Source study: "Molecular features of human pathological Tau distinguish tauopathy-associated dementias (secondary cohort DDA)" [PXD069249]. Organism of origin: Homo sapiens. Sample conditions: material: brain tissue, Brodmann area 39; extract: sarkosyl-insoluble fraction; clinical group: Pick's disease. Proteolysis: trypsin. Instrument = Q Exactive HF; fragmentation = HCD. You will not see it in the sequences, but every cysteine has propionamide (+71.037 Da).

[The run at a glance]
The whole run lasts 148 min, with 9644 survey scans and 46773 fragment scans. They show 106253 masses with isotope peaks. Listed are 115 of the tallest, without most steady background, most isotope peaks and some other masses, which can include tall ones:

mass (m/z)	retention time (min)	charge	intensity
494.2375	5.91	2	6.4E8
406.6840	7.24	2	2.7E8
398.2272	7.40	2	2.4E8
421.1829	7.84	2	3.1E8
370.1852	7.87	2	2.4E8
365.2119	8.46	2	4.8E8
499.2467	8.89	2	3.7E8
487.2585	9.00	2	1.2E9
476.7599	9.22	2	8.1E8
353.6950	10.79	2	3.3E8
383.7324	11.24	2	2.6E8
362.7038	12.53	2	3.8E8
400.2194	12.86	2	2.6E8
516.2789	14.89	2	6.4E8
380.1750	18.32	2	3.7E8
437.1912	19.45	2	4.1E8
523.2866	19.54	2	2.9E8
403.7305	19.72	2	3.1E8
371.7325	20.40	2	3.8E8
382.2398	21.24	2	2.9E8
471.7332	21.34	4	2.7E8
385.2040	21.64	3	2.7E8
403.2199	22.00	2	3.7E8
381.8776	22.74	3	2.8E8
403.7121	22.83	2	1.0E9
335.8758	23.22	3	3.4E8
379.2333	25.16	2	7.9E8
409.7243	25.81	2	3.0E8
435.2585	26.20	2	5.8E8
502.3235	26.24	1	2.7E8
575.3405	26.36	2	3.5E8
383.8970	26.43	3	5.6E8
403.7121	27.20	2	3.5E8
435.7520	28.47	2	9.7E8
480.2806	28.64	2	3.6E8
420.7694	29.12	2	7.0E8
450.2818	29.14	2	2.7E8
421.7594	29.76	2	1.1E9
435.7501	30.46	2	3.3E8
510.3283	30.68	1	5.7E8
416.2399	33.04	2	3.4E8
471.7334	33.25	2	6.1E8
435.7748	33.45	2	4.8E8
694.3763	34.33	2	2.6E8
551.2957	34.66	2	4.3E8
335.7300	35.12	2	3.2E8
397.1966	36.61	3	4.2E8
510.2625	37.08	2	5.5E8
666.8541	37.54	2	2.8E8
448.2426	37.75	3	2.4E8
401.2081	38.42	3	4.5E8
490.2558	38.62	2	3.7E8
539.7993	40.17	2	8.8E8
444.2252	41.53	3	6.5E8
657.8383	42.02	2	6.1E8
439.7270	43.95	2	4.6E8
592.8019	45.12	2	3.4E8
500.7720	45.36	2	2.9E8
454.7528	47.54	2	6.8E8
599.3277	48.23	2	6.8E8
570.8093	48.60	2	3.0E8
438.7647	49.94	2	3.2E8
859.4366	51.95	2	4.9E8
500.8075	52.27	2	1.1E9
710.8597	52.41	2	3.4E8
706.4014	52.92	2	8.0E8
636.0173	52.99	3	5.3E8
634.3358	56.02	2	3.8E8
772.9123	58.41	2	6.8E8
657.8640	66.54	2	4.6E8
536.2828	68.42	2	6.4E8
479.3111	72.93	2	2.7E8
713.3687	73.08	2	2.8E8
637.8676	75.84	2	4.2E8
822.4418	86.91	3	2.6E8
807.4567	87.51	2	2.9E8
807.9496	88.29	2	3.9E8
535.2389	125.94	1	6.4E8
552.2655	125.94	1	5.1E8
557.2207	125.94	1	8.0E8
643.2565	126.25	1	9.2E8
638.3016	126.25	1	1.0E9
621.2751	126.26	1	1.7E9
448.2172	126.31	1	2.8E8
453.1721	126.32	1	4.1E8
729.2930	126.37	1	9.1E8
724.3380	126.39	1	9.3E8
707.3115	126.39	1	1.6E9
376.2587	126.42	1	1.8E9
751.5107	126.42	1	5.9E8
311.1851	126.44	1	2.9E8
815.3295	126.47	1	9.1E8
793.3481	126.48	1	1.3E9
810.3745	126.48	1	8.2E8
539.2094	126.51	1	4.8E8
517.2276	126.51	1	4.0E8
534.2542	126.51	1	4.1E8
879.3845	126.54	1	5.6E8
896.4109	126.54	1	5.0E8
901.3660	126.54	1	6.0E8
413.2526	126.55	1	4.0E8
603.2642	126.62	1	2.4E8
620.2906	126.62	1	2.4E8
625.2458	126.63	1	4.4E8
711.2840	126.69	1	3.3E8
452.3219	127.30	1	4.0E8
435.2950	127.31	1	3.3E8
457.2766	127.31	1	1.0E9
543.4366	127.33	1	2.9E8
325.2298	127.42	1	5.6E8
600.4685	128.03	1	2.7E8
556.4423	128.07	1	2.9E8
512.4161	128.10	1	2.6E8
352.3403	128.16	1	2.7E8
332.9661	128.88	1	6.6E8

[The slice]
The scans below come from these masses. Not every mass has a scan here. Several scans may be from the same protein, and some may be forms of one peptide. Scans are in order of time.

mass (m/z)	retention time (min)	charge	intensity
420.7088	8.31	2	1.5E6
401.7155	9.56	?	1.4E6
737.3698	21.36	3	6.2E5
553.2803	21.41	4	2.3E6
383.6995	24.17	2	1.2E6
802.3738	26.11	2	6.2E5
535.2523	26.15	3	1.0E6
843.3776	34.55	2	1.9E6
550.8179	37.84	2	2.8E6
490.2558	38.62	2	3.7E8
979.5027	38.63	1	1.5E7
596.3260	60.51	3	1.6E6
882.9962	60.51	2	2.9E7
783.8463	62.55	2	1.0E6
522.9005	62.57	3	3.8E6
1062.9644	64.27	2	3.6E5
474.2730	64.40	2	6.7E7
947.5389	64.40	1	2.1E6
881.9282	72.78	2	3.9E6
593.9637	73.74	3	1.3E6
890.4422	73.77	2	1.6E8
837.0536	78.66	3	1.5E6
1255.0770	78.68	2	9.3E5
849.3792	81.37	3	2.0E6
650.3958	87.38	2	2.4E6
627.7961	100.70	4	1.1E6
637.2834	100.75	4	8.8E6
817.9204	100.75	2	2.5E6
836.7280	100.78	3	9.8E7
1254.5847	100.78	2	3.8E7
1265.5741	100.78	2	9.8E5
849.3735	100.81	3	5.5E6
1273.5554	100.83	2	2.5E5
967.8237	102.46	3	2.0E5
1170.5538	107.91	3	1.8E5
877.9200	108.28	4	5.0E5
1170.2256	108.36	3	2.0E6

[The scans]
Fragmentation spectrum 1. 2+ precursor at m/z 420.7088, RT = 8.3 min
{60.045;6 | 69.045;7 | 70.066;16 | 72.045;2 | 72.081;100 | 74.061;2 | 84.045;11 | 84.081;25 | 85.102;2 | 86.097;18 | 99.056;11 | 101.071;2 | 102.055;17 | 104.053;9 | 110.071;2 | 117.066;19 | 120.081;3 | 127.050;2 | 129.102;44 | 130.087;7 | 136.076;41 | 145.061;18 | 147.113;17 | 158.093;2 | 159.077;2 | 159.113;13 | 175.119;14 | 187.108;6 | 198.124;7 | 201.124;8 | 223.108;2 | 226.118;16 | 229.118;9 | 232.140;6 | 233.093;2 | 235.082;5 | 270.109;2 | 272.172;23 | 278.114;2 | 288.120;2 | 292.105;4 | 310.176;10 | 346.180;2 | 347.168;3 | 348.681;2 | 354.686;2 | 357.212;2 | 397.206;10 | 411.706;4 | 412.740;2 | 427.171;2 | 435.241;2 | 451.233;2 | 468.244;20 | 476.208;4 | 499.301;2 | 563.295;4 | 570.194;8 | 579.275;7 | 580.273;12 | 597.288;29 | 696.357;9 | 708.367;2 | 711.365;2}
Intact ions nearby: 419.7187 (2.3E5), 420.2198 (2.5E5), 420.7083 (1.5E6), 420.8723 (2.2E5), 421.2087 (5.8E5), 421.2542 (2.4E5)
Annotation:
immonium S	60.045
immonium V	72.081
immonium E-H2O	84.045
immonium K-NH3	84.081
immonium E	102.055
a2	117.066
b2-H2O	127.050
y1-H2O	129.102
y1-NH3	130.087
immonium Y	136.076
b2	145.061
y1	147.113
int AS	159.077
int SV-CO	159.113
int SV	187.108
int VE-CO	201.124
b3-H2O	226.118
int VE	229.118
int EAS-H2O	270.109
int EAS	288.120
y2	310.176
y6^2	348.681
y3	397.206
p-H2O^2	411.706
y4	468.244
y5-H2O	579.275
y5	597.288
y6	696.357
ID: GSVEASYK (very strong)

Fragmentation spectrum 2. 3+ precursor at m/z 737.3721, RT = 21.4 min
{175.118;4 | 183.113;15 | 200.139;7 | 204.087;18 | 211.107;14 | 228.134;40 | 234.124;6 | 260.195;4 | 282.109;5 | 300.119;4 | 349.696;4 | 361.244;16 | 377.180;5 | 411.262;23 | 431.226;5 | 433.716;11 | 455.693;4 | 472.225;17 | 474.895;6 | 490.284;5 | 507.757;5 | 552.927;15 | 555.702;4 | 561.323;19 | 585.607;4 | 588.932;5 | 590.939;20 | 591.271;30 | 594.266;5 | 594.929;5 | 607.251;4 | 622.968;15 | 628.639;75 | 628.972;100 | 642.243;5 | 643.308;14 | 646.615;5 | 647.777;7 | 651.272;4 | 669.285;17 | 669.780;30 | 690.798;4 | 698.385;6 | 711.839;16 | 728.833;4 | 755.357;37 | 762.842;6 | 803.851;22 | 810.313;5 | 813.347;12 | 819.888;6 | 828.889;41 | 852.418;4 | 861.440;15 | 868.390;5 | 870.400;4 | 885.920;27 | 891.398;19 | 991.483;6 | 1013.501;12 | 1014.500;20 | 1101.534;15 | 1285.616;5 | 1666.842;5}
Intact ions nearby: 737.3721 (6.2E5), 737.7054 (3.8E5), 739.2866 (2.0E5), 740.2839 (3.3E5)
Annotation:
y2	260.195
y6^2	349.696
y3	361.244
y7^2	431.226
y4	490.284
y5	561.323
y16^3	628.639
y16^3+i	628.972
y11^2	643.308
y6	698.385
y12^2	711.839
y13^2	755.357
y14-H2O^2	819.888
y14^2	828.889
b15-NH3^2	852.418
y7	861.440
y15^2	885.920
y11	1285.616
ID: VARLNFSHGTHEYHAETIK (very strong)

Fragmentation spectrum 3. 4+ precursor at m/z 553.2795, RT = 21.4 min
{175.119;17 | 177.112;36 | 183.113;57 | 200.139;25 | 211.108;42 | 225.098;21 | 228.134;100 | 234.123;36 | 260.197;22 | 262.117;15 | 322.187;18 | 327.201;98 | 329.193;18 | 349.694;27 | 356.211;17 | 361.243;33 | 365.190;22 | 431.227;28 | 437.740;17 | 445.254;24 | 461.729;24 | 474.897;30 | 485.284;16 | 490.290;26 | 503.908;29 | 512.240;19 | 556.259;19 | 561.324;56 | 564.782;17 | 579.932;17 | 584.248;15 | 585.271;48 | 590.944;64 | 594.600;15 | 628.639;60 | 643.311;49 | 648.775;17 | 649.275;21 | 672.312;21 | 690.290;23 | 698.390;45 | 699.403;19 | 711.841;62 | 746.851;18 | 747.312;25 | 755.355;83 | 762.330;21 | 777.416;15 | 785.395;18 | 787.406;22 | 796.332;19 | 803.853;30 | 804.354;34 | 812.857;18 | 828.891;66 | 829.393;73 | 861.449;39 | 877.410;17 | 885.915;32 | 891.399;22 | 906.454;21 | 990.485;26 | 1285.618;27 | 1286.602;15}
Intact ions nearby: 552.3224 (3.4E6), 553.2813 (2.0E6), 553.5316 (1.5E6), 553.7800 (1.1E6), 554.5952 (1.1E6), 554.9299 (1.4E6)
The same neutral mass as scan 2, in a different charge state and at about the same time. The peaks in common include that scan's y7^2, y11, y11^2, y12^2, y13^2, y14^2, y15^2 and y16^3.
Annotation:
int LN-CO	200.139
int SH	225.098
int LN	228.134
int NF-CO	234.123
y2	260.197
int NF	262.117
y6^2	349.694
y3	361.243
y7^2	431.227
y12^3	474.897
y4	490.290
y13^3	503.908
y5	561.324
y15^3	590.944
y16^3	628.639
y11^2	643.311
y6	698.390
y12^2	711.841
y13-NH3^2	746.851
y13^2	755.355
y14^2	828.891
y14^2+i	829.393
y7	861.449
y15^2	885.915
y8	990.485
y11	1285.618
ID: VARLNFSHGTHEYHAETIK (strong)

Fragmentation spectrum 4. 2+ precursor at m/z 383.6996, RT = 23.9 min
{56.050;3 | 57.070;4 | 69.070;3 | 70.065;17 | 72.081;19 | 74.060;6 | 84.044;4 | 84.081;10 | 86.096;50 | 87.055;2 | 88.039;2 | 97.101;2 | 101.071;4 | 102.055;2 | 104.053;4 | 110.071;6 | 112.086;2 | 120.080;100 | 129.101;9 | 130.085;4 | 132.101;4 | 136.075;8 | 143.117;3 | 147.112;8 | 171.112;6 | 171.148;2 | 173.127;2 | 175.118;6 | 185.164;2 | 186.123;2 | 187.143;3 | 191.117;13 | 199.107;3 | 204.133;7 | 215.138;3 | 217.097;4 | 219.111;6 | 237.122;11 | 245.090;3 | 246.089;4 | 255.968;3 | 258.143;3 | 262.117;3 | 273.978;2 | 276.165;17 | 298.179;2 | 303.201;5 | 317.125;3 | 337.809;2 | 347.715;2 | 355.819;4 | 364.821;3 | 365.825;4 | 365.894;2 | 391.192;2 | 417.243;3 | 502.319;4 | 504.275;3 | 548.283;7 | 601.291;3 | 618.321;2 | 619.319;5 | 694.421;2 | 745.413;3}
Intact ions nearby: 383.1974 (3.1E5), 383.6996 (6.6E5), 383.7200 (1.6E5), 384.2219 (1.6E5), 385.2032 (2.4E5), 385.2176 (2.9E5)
Annotation:
immonium V	72.081
immonium K-NH3	84.081
immonium N	87.055
immonium M	104.053
immonium F	120.080
y1-H2O	129.101
y1-NH3	130.085
y1	147.112
y2-H2O	186.123
a2	191.117
y2	204.133
b2	219.111
int MN	246.089
y3	303.201
int AMN	317.125
y4	417.243
y5	548.283
y6	619.319
ID: FAMNVGK (strong)

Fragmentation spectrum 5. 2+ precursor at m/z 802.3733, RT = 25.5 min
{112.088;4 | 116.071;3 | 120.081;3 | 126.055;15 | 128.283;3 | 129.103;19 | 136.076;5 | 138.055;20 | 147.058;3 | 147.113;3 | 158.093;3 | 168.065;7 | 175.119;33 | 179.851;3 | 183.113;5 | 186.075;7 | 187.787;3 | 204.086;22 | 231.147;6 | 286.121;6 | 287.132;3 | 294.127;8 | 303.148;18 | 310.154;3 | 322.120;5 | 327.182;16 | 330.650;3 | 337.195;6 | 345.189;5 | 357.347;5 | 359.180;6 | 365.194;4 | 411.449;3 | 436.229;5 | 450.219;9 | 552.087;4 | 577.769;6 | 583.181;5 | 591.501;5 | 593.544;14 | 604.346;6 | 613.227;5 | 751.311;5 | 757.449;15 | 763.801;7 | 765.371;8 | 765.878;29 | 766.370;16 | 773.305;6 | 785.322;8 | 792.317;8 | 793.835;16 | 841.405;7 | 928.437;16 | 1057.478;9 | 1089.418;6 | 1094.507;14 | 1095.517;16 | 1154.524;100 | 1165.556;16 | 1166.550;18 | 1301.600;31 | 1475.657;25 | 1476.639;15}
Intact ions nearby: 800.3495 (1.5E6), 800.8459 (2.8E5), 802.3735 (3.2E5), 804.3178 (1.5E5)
Annotation:
immonium R-NH3	112.088
immonium F	120.081
immonium Y	136.076
y1-NH3	158.093
y1	175.119
b2-NH3	286.121
b2	303.148
b3	450.219
y10^2	577.769
y7	841.405
y8	928.437
y9	1057.478
y10	1154.524
y11	1301.600
y12	1475.657
ID: KCFPESYTTEATR (very strong)

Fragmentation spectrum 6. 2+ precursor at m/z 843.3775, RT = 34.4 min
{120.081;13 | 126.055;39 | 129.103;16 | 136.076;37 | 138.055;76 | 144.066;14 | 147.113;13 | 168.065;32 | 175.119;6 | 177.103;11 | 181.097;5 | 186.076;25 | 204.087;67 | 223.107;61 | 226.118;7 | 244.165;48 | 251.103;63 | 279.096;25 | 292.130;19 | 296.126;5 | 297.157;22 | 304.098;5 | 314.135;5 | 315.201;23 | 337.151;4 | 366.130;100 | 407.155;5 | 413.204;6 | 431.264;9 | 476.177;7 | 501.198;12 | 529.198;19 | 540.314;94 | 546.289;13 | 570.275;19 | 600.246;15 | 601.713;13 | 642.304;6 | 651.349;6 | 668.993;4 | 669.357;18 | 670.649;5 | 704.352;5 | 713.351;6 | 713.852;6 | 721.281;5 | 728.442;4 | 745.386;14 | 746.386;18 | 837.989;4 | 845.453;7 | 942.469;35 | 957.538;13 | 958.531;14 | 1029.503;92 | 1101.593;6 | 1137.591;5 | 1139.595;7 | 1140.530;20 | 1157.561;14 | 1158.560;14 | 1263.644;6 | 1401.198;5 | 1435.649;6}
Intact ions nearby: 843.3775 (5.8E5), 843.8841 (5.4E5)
Annotation:
y1-H2O	129.103
immonium Y	136.076
y1	147.113
a2	223.107
int PGA	226.118
y2	244.165
b2	251.103
int YD	279.096
int YQ	292.130
int PGAA	297.157
int CE	304.098
y3	315.201
b3	366.130
int DYQ	407.155
y8-H2O^2	413.204
a4	501.198
b4	529.198
y6	540.314
y11-H2O^2	570.275
y7-H2O	651.349
y7	669.357
y9	942.469
y10	1029.503
y11-NH3	1140.530
y11	1157.561
y11+i	1158.560
y13	1435.649
ID: SYDYQSVCEPGAAPK (very strong)

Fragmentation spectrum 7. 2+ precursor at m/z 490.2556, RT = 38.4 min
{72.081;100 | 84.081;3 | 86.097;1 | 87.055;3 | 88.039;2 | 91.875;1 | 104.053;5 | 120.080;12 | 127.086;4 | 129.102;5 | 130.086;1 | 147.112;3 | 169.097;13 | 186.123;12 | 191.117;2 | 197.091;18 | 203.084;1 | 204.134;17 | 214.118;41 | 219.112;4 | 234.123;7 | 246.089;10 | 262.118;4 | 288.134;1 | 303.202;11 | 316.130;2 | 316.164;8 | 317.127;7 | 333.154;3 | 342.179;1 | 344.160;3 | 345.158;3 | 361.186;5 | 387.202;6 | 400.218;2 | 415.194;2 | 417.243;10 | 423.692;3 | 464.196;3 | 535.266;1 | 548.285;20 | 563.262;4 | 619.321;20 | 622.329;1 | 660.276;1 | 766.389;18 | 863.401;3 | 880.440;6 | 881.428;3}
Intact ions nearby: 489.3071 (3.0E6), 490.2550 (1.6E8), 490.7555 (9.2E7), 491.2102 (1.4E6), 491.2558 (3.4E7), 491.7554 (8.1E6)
Compared with scan 4, this peptide measures about 213.11 Da heavier. Recurring here: scan 4's y1, y2, y3, y4, y5 and y6.
Annotation:
immonium V	72.081
immonium K-NH3	84.081
immonium N	87.055
immonium M	104.053
immonium F	120.080
y1-H2O	129.102
y1-NH3	130.086
y1	147.112
a2	186.123
int FA-CO	191.117
b2-NH3	197.091
int AM	203.084
y2	204.134
b2	214.118
int FA	219.112
int NF-CO	234.123
int MN	246.089
int NF	262.118
y3	303.202
int AMN	317.127
int NFA	333.154
b3-NH3	344.160
int MNV	345.158
b3	361.186
y4-NH3	400.218
b4-NH3	415.194
y4	417.243
int NFAM	464.196
a5	535.266
y5	548.285
b5	563.262
y6	619.321
b6-NH3	660.276
y7	766.389
y8-NH3	863.401
y8	880.440
ID: VNFAMNVGK (very strong)

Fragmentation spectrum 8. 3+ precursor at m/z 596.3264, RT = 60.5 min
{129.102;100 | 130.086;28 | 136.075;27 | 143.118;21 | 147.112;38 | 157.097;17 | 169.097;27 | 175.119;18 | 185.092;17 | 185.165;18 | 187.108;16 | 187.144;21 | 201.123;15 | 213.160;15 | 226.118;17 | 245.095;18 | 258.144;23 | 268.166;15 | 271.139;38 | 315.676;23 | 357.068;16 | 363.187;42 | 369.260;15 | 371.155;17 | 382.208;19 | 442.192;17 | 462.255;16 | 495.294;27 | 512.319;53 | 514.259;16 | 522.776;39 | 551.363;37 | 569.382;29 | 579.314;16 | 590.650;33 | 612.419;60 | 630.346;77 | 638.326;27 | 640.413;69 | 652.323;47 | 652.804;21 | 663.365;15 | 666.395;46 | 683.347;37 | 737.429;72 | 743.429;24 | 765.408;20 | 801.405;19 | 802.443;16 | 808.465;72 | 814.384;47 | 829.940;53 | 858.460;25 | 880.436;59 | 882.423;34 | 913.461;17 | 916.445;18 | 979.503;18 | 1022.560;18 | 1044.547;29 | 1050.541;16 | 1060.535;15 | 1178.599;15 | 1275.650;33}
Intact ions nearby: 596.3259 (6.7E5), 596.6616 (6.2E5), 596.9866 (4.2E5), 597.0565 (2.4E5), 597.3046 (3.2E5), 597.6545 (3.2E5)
Annotation:
y1-H2O	129.102
y1-NH3	130.086
y1	147.112
int GV	157.097
b2-NH3	169.097
int VS	187.108
int PGA	226.118
y2-H2O	258.144
b3-NH3	268.166
int GVN	271.139
y6^2	315.676
y3	363.187
b4-NH3	382.208
y4	462.255
b5-NH3	495.294
b5	512.319
b11-NH3^2	514.259
b11^2	522.776
b12^2	579.314
p-NH3^3	590.650
y6	630.346
y13^2	638.326
b14^2	663.365
b7	666.395
b8	737.429
y7	743.429
b9	808.465
y17^2	829.940
y8	880.436
y9	979.503
b11	1044.547
y10	1050.541
y12	1178.599
y13	1275.650
ID: KGVNLPGAAVDLPAVSEK with a sodium ion in place of a proton (+21.982 Da) (unlocalised) (strong)

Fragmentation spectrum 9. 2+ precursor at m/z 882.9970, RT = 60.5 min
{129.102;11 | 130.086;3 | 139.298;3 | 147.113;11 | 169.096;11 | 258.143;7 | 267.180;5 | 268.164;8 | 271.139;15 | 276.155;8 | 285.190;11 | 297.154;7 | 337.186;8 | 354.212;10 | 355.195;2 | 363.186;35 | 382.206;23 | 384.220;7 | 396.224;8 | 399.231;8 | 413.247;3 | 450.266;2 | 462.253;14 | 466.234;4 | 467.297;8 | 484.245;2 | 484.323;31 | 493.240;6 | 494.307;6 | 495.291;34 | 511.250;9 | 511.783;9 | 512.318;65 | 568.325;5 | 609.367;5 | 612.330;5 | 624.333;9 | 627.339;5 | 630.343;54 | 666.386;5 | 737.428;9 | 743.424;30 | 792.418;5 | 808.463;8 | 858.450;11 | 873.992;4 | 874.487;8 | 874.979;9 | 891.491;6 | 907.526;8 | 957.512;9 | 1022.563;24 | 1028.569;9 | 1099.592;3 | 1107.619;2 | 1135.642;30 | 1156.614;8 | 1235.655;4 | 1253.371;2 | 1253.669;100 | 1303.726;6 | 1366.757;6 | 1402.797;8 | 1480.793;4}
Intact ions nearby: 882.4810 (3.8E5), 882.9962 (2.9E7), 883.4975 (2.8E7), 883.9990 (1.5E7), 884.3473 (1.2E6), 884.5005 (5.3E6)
Against scan 8, this peptide measures about 21.98 Da lighter. Recurring here: scan 8's b7, b8, b9, y1, y3, y4, y6 and y7. Moved by the same mass, divided by the ion's charge: that scan's b11 to 1022.563, b11^2 to 511.783, b12^2 to 568.325, y8 to 858.450, y9 to 957.512.
Annotation:
y1-H2O	129.102
y1-NH3	130.086
y1	147.113
b2-NH3	169.096
y2-H2O	258.143
b3-H2O	267.180
b3-NH3	268.164
int GVN	271.139
y2	276.155
b3	285.190
int PGAA	297.154
int PAVS	355.195
y3	363.186
b4-NH3	382.206
int GVNL	384.220
b9-NH3^2	396.224
b4	399.231
y4	462.253
a5	484.323
b5-H2O	494.307
b5-NH3	495.291
int PGAAVD	511.250
b11^2	511.783
b5	512.318
b12^2	568.325
b6	609.367
y6-H2O	612.330
y13^2	627.339
y6	630.343
b7	666.386
b8	737.428
y7	743.424
b9	808.463
y8	858.450
p-H2O^2	873.992
p-NH3^2	874.487
b10	907.526
y9	957.512
b11	1022.563
y10	1028.569
y11	1099.592
b12	1135.642
y12	1156.614
y13-H2O	1235.655
y13	1253.669
b14	1303.726
y14	1366.757
b15	1402.797
y15	1480.793
ID: KGVNLPGAAVDLPAVSEK (very strong)

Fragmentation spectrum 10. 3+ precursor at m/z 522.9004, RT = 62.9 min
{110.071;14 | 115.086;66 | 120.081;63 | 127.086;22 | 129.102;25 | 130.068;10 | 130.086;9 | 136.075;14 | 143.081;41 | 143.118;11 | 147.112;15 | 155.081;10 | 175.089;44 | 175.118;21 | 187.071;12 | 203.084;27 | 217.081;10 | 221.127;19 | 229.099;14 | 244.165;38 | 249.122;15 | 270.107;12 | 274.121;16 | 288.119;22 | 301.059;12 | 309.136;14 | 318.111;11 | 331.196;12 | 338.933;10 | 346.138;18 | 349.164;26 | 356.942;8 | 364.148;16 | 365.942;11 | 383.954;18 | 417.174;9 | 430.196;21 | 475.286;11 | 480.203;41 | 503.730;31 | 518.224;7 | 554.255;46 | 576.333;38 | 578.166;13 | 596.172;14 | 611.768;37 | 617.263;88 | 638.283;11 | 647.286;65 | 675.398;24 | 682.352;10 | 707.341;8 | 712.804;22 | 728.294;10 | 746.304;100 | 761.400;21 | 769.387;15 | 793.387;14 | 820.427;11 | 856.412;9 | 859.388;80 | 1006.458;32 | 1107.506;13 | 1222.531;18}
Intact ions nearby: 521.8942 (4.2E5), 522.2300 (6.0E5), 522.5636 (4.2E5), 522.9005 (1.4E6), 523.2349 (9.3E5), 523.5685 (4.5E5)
Annotation:
immonium H	110.071
a2	115.086
immonium F	120.081
b2	143.081
int AM-CO	175.089
y1	175.118
int AD	187.071
int AM	203.084
int DT	217.081
int TF-CO	221.127
int TF	249.122
int ADT-H2O	270.107
b3	274.121
int ADT	288.119
y4^2	309.136
int MAD	318.111
int DTF-H2O	346.138
y2	349.164
int DTF	364.148
y6^2	430.196
y3	480.203
y7^2	503.730
y8^2	554.255
y9^2	611.768
y4	617.263
y10-H2O^2	638.283
y10^2	647.286
y11^2	712.804
y5-H2O	728.294
y5	746.304
y6	859.388
y7	1006.458
y8	1107.506
y9	1222.531
ID: AAMADTFLEHMCR (very strong)

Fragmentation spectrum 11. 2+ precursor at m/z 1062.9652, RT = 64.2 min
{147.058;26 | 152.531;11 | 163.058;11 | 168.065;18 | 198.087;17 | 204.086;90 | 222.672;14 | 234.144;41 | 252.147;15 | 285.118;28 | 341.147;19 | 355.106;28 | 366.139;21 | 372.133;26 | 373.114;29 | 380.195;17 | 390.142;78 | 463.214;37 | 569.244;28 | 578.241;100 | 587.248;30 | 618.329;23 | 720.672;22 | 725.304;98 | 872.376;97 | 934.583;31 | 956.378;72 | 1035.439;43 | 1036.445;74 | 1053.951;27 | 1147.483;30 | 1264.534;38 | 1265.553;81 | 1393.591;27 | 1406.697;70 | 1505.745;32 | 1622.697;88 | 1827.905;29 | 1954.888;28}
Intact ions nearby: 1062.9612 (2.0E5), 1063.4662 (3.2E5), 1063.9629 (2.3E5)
Annotation:
b2-H2O	198.087
y2	234.144
b3-H2O	372.133
b3-NH3	373.114
b3	390.142
y4	463.214
y5	578.241
b5-NH3	587.248
y6	725.304
y7	872.376
y8	1035.439
p-H2O^2	1053.951
y10	1264.534
y13	1622.697
ID: QSCITEQTQYFFDNDSK (very strong)

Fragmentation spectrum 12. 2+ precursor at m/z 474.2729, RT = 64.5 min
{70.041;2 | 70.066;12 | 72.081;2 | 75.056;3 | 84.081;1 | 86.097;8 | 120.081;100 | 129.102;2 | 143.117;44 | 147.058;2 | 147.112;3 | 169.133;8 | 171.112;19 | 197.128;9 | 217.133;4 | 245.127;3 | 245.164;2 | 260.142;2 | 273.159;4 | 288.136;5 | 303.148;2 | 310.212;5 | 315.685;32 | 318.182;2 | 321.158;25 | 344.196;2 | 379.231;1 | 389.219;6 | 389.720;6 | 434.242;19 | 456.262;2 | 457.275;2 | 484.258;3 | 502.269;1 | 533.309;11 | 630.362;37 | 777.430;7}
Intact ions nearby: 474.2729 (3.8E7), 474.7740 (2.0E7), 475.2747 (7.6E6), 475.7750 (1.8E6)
Annotation:
immonium P	70.066
immonium V	72.081
immonium K-NH3	84.081
immonium L/I	86.097
immonium F	120.081
y1-H2O	129.102
a2	143.117
y1	147.112
int PV-CO	169.133
b2	171.112
int PV	197.128
int FP-CO	217.133
int FP	245.127
int LC-CO	260.142
int LC	288.136
y2-H2O	303.148
int PVL	310.212
y5^2	315.685
b3	318.182
y2	321.158
int FPV	344.196
y6^2	389.219
y3	434.242
int PVLC	484.258
y4	533.309
y5	630.362
y6	777.430
ID: GIFPVLCK (very strong)

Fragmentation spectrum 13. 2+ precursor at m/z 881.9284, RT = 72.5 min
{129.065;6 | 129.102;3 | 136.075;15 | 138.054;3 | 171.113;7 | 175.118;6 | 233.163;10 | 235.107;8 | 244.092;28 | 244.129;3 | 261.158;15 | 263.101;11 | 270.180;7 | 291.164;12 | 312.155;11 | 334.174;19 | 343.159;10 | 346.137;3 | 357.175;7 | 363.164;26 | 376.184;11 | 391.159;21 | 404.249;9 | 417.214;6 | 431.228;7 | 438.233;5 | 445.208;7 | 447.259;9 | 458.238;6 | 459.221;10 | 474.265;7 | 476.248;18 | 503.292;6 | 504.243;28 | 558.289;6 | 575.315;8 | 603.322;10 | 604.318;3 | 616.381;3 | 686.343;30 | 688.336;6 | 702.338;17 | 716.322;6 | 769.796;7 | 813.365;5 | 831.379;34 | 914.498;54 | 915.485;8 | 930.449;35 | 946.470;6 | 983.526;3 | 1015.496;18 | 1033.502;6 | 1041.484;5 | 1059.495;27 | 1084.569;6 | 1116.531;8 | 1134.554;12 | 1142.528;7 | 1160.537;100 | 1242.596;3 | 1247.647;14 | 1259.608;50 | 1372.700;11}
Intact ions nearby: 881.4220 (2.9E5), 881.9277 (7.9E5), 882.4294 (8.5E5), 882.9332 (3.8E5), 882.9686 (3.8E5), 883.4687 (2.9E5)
Annotation:
b2	129.065
y1-H2O	129.102
int LG	171.113
int FL-CO	233.163
int DF-CO	235.107
b3	244.092
int FL	261.158
int DF	263.101
y3	291.164
a4	363.164
int DFL	376.184
b4	391.159
y4	404.249
a5	476.248
b5	504.243
b7-H2O	686.343
y8	702.338
y9-H2O	813.365
y9	831.379
y10	930.449
y11-H2O	1041.484
y11	1059.495
y12-H2O	1142.528
y12	1160.537
y13	1259.608
y14	1372.700
ID: GADFLVTEVEN(-nh3)GGSLGSK (moderate)

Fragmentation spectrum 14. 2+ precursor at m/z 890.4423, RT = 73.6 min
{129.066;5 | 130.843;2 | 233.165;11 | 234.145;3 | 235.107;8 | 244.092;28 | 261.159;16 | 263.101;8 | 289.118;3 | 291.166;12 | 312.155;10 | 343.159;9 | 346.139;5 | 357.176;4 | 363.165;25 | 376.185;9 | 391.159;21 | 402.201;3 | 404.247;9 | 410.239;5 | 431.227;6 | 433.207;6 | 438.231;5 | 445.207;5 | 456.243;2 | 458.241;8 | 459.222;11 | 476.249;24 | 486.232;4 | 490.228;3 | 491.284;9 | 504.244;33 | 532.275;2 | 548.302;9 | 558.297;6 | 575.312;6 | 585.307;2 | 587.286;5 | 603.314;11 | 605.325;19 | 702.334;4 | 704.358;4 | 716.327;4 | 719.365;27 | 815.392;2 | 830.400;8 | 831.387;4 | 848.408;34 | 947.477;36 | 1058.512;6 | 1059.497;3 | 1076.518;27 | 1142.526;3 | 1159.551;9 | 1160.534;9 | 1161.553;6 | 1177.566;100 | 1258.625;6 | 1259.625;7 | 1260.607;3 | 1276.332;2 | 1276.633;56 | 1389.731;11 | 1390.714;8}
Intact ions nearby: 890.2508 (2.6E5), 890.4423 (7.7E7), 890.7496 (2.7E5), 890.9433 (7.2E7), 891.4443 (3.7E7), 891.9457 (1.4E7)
Annotation:
b2	129.066
int FL-CO	233.165
y2	234.145
int DF-CO	235.107
b3	244.092
int FL	261.159
int DF	263.101
y3	291.166
int VEN	343.159
a4	363.165
int DFL	376.185
b4	391.159
y4	404.247
a5	476.249
b5-H2O	486.232
y5	491.284
b5	504.244
y6	548.302
b6-H2O	585.307
b6	603.314
y7	605.325
y8-NH3	702.334
b7	704.358
y8	719.365
b8-H2O	815.392
y9-H2O	830.400
y9-NH3	831.387
y9	848.408
y10	947.477
y11-H2O	1058.512
y11-NH3	1059.497
y11	1076.518
y12-H2O	1159.551
y12-NH3	1160.534
y12	1177.566
y13-H2O	1258.625
y13-H2O+i	1259.625
y13	1276.633
y14	1389.731
ID: GADFLVTEVENGGSLGSK (very strong)

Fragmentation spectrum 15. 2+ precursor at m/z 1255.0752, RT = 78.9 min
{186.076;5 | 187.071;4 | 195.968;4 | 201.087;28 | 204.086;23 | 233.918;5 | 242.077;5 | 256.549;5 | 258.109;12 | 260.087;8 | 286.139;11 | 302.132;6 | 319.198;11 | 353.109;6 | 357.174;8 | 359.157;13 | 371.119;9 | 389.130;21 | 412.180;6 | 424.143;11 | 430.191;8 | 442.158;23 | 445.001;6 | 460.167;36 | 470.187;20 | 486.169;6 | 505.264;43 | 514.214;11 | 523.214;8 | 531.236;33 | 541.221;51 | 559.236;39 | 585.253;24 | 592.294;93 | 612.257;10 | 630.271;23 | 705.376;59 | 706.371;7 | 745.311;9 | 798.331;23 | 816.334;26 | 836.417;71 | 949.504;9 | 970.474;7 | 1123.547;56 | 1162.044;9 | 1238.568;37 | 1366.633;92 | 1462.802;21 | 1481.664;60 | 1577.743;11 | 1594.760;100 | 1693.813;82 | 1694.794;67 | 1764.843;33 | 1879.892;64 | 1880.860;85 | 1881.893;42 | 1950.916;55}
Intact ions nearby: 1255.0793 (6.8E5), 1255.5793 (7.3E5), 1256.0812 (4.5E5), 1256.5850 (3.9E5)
Annotation:
int EG	187.071
b2	201.087
int GSD-H2O	242.077
b3	258.109
int GSD	260.087
int DVA	286.139
int SDV	302.132
y3	319.198
int GSDV	359.157
int EGSD	389.130
b5-H2O	442.158
b5	460.167
y5	505.264
b6-H2O	541.221
b6	559.236
y6	592.294
b7-H2O	612.257
b7	630.271
y7	705.376
b9-H2O	798.331
b9	816.334
y8	836.417
y9	949.504
y10	1123.547
y11	1238.568
y13	1366.633
y14	1481.664
y15	1594.760
y16	1693.813
y17	1764.843
y18	1879.892
y19	1950.916
ID: AEGSDVAN(deam)AVLDGADCIMLSGETAK (very strong)

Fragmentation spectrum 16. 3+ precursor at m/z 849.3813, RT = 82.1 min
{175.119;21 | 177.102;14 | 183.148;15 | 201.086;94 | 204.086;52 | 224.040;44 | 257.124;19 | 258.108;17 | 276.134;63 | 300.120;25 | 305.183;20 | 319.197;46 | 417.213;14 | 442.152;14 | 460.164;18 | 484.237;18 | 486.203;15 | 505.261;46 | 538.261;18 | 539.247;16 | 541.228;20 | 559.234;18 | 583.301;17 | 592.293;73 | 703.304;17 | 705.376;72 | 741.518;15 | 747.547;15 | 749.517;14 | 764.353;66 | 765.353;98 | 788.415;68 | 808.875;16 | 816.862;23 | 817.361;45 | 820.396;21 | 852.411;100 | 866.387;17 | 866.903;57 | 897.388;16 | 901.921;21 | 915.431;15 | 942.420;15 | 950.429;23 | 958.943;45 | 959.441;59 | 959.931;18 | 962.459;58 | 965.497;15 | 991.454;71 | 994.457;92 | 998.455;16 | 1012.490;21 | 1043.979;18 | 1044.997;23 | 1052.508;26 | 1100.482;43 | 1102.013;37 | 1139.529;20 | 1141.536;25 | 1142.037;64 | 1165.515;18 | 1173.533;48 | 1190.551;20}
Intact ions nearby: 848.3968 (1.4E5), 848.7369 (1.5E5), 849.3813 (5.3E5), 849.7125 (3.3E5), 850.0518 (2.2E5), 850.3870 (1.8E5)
Relative to scan 15, this peptide measures about 36.99 Da heavier. Shared peaks include scan 15's b2, b3, b5, b6, y3, y5, y6 and y7.
Annotation:
b2	201.086
int ANA	257.124
b3	258.108
y3	319.197
b5-H2O	442.152
b5	460.164
y5	505.261
b6-H2O	541.228
b6	559.234
y6	592.293
y7	705.376
y8-CH4SO	788.415
y15^2	816.862
y8	852.411
y16^2	866.387
b10-NH3	897.388
y17^2	901.921
y18-NH3^2	950.429
y18^2	958.943
y18^2+i	959.441
y19-CH4SO^2	962.459
y9	965.497
y19^2	994.457
y20^2	1043.979
y10	1139.529
y23-CH4SO^2	1141.536
y23-CH4SO^2+i	1142.037
y23^2	1173.533
ID: AEGSDVANAVLDGADCIM(ox)LSGETAK, carrying a sodium ion in place of a proton (+21.982 Da) at an undetermined site (strong)

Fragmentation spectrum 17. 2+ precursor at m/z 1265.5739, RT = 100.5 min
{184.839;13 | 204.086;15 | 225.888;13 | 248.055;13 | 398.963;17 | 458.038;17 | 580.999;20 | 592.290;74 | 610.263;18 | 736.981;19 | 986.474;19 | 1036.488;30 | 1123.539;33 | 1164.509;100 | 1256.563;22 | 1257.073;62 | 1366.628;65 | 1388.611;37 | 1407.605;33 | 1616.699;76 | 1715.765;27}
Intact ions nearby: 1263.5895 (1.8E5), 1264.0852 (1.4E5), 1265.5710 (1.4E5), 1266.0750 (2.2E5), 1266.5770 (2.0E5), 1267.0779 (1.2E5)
Annotation:
y6	592.290
y19^2	986.474
y10	1123.539
b12	1164.509
p-H2O^2	1256.563
p-NH3^2	1257.073
y13	1366.628
b15	1407.605
y15	1616.699
y16	1715.765
ID: AEGSDVANAVLDGADCIMLSGETAK + a sodium ion in place of a proton (+21.982 Da) (site open) (weak)

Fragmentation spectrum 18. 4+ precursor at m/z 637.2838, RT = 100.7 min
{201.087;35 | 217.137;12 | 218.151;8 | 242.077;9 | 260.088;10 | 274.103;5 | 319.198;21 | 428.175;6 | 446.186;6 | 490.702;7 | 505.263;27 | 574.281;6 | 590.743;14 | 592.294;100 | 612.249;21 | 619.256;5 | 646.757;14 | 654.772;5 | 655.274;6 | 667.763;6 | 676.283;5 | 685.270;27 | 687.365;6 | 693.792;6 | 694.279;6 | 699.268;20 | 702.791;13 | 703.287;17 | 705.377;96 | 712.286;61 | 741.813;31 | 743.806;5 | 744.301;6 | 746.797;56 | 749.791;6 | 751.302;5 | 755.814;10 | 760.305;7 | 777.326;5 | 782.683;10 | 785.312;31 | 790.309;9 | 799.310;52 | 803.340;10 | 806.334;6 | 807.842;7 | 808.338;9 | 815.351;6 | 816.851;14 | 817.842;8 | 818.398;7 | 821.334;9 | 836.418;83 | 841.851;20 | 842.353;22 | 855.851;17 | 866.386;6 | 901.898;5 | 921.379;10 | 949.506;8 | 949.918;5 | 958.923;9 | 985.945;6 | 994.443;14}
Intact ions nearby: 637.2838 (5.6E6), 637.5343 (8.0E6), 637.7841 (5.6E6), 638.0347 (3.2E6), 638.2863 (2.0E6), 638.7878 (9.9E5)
Against scan 15, this peptide measures about 36.97 Da heavier. Recurring here: that scan's b2, y3, y5, y6, y7, y8 and y9.
Annotation:
b2	201.087
y2	218.151
int GSD-H2O	242.077
int GSD	260.088
int EGS	274.103
y3	319.198
y5	505.263
y6-H2O	574.281
y6	592.294
y7-H2O	687.365
y7	705.377
y14-H2O^2	751.302
y14^2	760.305
y15-H2O^2	807.842
y15-NH3^2	808.338
b9	815.351
y15^2	816.851
y8-H2O	818.398
y8	836.418
y16^2	866.386
y17^2	901.898
y9	949.506
y18-H2O^2	949.918
y18^2	958.923
y19-NH3^2	985.945
y19^2	994.443
ID: AEGSDVANAVLDGADCIMLSGETAK and a potassium ion in place of a proton (+37.956 Da), position not fixed by the fragments (strong)

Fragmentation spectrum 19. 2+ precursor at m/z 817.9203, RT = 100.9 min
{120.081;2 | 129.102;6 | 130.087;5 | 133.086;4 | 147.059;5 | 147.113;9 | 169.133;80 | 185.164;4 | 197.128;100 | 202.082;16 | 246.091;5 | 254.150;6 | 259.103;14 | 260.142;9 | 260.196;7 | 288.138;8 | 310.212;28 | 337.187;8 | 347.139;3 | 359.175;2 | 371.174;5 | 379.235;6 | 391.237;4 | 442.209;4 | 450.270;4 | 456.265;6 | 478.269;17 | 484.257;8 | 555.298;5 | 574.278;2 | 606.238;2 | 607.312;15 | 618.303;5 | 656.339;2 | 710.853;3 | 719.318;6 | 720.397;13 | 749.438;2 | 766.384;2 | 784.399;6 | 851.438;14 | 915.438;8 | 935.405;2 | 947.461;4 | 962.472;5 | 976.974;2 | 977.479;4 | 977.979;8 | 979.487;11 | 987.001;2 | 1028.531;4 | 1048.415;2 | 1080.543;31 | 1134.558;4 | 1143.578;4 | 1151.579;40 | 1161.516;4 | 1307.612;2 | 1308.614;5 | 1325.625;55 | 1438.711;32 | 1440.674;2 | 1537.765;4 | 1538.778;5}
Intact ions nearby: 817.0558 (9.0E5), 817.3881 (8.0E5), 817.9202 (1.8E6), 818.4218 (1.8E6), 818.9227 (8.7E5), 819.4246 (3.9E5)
Annotation:
y1-H2O	129.102
y1-NH3	130.087
y1	147.113
a2	169.133
b2	197.128
int CA	246.091
int IC-CO	260.142
y2	260.196
int IC	288.138
b3	310.212
int CAT	347.139
int ICA	359.175
y3	391.237
a4	456.265
y4	478.269
b4	484.257
b5	555.298
y5	607.312
b6	656.339
y12-H2O^2	710.853
y6	720.397
b7-H2O	766.384
b7	784.399
y7	851.438
b8	915.438
y8-NH3	962.472
y8	979.487
b9	1028.531
y9	1080.543
y10-NH3	1134.558
y10	1151.579
y11-H2O	1307.612
y11	1325.625
y12	1438.711
y13	1537.765
y13+i	1538.778
ID: PVICATQMLESMIK (very strong)

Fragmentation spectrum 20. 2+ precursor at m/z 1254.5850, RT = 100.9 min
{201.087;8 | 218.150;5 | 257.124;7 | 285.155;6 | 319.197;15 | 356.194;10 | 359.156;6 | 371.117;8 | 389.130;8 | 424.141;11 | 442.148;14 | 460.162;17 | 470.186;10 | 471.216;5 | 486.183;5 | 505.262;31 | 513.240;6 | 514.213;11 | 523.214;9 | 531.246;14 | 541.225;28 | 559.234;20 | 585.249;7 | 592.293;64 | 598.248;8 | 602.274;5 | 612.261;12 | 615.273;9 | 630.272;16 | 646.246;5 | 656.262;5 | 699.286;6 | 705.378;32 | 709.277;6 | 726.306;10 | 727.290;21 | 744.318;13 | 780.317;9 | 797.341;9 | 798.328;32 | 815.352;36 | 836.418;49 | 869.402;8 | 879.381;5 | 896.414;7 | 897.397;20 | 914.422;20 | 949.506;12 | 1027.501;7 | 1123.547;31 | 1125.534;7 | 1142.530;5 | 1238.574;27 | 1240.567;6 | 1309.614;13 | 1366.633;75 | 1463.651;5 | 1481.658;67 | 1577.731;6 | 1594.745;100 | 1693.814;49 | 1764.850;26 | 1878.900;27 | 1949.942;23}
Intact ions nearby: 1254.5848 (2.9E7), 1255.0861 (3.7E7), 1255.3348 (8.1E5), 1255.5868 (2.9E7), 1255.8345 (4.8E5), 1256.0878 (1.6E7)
Compared with scan 15, the neutral mass is about 0.98 Da lighter. Shared peaks include that scan's y9, y10, y11, y13, y14, y15, y16 and y17. Shifted by that mass: that scan's b9 to 815.352, y18 to 1878.900, y19 to 1949.942.
Annotation:
b2	201.087
y2	218.150
int ANA	257.124
int VAN	285.155
y3	319.197
int VANA	356.194
int GSDV	359.156
int EGSD	389.130
y5	505.262
b6-H2O	541.225
b6	559.234
y6	592.293
a7	602.274
b7-H2O	612.261
b7	630.272
y7	705.378
b8-H2O	726.306
b8-NH3	727.290
b8	744.318
b9-H2O	797.341
b9-NH3	798.328
b9	815.352
y8	836.418
b10-H2O	896.414
b10-NH3	897.397
b10	914.422
y9	949.506
b11	1027.501
y10	1123.547
b12	1142.530
y11	1238.574
y12	1309.614
y13	1366.633
y14-H2O	1463.651
y14	1481.658
y15-NH3	1577.731
y15	1594.745
y16	1693.814
y17	1764.850
y18	1878.900
y19	1949.942
ID: AEGSDVANAVLDGADCIMLSGETAK (very strong)

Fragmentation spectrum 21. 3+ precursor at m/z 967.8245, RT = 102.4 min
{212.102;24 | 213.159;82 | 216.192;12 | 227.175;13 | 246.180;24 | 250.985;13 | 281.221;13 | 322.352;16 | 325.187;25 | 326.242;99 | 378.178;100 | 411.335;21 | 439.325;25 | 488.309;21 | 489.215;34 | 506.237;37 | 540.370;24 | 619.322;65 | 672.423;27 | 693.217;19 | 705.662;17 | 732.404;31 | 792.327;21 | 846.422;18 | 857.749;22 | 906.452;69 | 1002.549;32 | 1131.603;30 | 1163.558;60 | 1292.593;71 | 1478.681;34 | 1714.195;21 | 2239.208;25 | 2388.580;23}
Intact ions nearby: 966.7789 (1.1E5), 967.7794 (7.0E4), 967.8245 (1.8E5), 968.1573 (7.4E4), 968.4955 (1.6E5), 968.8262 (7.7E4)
Annotation:
b2	213.159
int IL	227.175
b3	326.242
y3	378.178
a4	411.335
b4	439.325
y4-NH3	489.215
y4	506.237
b5	540.370
y5	619.322
y6	732.404
y7	906.452
y9	1163.558
y10	1292.593
y11	1478.681
ID: VILITPTPLCETAWEEQCIIQGCK (very strong)

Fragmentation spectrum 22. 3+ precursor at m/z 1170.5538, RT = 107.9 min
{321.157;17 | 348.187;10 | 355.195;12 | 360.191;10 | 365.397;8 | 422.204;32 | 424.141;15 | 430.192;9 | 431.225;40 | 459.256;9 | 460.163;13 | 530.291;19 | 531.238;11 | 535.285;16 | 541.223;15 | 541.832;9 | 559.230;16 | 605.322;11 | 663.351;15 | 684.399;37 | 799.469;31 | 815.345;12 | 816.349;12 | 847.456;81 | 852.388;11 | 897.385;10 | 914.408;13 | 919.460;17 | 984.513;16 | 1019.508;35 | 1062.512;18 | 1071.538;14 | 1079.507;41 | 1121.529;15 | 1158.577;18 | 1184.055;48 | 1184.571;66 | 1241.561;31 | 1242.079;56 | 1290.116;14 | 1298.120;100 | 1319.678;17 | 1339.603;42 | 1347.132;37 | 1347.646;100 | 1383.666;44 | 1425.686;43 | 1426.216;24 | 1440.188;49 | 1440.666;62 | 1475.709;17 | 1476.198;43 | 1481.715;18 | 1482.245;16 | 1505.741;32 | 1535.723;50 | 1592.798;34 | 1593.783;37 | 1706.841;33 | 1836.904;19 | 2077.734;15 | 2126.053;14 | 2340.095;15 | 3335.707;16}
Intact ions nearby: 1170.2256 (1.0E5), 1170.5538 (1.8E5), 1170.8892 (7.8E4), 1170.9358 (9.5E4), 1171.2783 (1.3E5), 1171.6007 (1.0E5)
Annotation:
b5	460.163
a6	531.238
b6-H2O	541.223
b6	559.230
y6	684.399
b9	815.345
b9+i	816.349
y7	847.456
b10-NH3	897.385
b10	914.408
y9	1019.508
y19^2	1062.512
y22^2	1184.055
y23^2	1241.561
y24^2	1298.120
y12	1319.678
y25^2	1347.646
y27^2	1440.188
y28^2	1475.709
y14	1505.741
y15	1592.798
y17	1836.904
ID: AEGSDVANAVLDGADCIMLSGETAKGDYPLEAVR at M+1 (strong)

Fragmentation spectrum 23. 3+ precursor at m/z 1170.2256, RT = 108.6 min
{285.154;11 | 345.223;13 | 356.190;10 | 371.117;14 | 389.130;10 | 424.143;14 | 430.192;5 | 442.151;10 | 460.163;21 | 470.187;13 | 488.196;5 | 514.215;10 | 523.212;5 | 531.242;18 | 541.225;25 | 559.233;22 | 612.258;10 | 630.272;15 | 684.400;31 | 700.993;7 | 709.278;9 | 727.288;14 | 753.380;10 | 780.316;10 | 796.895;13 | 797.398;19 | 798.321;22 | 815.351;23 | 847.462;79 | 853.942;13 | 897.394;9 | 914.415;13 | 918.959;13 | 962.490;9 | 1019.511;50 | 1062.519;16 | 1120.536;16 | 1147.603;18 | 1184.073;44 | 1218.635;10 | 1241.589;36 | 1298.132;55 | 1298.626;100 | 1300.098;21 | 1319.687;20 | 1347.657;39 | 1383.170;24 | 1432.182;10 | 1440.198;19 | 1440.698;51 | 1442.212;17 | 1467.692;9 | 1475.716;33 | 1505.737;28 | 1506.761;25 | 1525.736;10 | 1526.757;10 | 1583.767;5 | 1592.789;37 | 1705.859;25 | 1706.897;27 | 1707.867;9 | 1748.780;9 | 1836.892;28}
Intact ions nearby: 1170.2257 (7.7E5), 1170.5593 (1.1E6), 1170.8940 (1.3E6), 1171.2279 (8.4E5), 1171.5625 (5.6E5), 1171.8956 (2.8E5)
Relative to scan 20, this peptide measures about 1000.50 Da heavier. Shared peaks include that scan's b6, b7, b9 and b10. Moved by the same mass: that scan's y2 to 1218.635 (y11 here), y3 to 1319.687 (y12 here), y5 to 1505.737 (y14 here), y6 to 1592.789 (y15 here), y7 to 1705.859 (y16 here).
Annotation:
int VAN	285.154
y3	345.223
int VANA	356.190
int EGSD	389.130
b5-H2O	442.151
b5	460.163
a6	531.242
b6-H2O	541.225
b6	559.233
b7-H2O	612.258
b7	630.272
y6	684.400
b8-NH3	727.288
y14^2	753.380
y15^2	796.895
y15^2+i	797.398
b9-NH3	798.321
b9	815.351
y7	847.462
b10-NH3	897.394
b10	914.415
y17^2	918.959
y8	962.490
y9	1019.511
y19^2	1062.519
y10	1147.603
y22^2	1184.073
y11	1218.635
y23^2	1241.589
y24^2	1298.132
y24^2+i	1298.626
y12	1319.687
y25^2	1347.657
y26^2	1383.170
y27^2	1440.198
y27^2+i	1440.698
y28^2	1475.716
y14	1505.737
y15	1592.789
y16	1705.859
y17	1836.892
ID: AEGSDVANAVLDGADCIMLSGETAKGDYPLEAVR (very strong)

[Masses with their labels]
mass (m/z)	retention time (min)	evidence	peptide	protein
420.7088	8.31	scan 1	GSVEASYK	a variant or close relative of PKM
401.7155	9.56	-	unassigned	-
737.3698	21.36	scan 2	VARLNFSHGTHEYHAETIK	PKM
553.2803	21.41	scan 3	VARLNFSHGTHEYHAETIK	PKM
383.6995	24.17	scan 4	FAMNVGK	PKM
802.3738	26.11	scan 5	KCFPESYTTEATR	BLMH
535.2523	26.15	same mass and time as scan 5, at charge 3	KCFPESYTTEATR	BLMH
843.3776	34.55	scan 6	SYDYQSVCEPGAAPK	CACNA2D1
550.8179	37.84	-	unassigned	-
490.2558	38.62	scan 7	VNFAMNVGK	PKM
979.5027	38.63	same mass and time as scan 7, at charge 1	VNFAMNVGK	PKM
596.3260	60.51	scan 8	KGVNLPGAAVDLPAVSEK and a sodium ion in place of a proton (+21.982 Da), position not fixed by the fragments	PKM
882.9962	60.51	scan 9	KGVNLPGAAVDLPAVSEK	PKM
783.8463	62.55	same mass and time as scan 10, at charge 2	AAMADTFLEHMCR	PKM
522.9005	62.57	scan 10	AAMADTFLEHMCR	PKM
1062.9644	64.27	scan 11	QSCITEQTQYFFDNDSK	CACNA2D1
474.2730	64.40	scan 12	GIFPVLCK	PKM
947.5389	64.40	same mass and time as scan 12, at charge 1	GIFPVLCK	PKM
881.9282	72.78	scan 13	GADFLVTEVEN(-nh3)GGSLGSK (uncertain)	PKM, if the peptide is right
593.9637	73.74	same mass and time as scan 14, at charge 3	GADFLVTEVENGGSLGSK	PKM
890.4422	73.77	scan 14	GADFLVTEVENGGSLGSK	PKM
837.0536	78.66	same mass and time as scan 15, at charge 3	AEGSDVAN(deam)AVLDGADCIMLSGETAK	PKM
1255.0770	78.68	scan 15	AEGSDVAN(deam)AVLDGADCIMLSGETAK	PKM
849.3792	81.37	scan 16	AEGSDVANAVLDGADCIM(ox)LSGETAK and a sodium ion in place of a proton (+21.982 Da), position not fixed by the fragments	PKM
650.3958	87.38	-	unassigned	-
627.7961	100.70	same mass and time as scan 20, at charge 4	AEGSDVANAVLDGADCIMLSGETAK	PKM
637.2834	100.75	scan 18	AEGSDVANAVLDGADCIMLSGETAK with a potassium ion in place of a proton (+37.956 Da) (unlocalised)	PKM
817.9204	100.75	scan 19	PVICATQMLESMIK	PKM
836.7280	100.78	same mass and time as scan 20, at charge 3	AEGSDVANAVLDGADCIMLSGETAK	PKM
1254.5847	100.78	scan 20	AEGSDVANAVLDGADCIMLSGETAK	PKM
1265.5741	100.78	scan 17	AEGSDVANAVLDGADCIMLSGETAK + a sodium ion in place of a proton (+21.982 Da) (site open) (only a guess)	PKM, if the peptide is right
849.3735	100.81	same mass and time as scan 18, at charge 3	AEGSDVANAVLDGADCIMLSGETAK + a potassium ion in place of a proton (+37.956 Da) (site open)	PKM
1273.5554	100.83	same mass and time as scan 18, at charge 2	AEGSDVANAVLDGADCIMLSGETAK + a potassium ion in place of a proton (+37.956 Da) (site open)	PKM
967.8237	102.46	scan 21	VILITPTPLCETAWEEQCIIQGCK	IAH1
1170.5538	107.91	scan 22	AEGSDVANAVLDGADCIMLSGETAKGDYPLEAVR at M+1	PKM
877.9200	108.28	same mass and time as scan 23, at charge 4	AEGSDVANAVLDGADCIMLSGETAKGDYPLEAVR	PKM
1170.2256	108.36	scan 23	AEGSDVANAVLDGADCIMLSGETAKGDYPLEAVR	PKM

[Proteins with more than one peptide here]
- Scans 1, 2, 3, 4, 7, 8, 9, 10, 12, 14, 15, 16, 18, 19, 20, 22 and 23: 11 peptides of Pyruvate kinase PKM (PKM, P14618) or of its close relatives. Scans 13 and 17 may belong here too.
- Scans 6 and 11: 2 peptides of Voltage-dependent calcium channel subunit alpha-2/delta-1 (CACNA2D1, P54289). These scans cover residues 897-911 and 972-988 of its 1103 residues.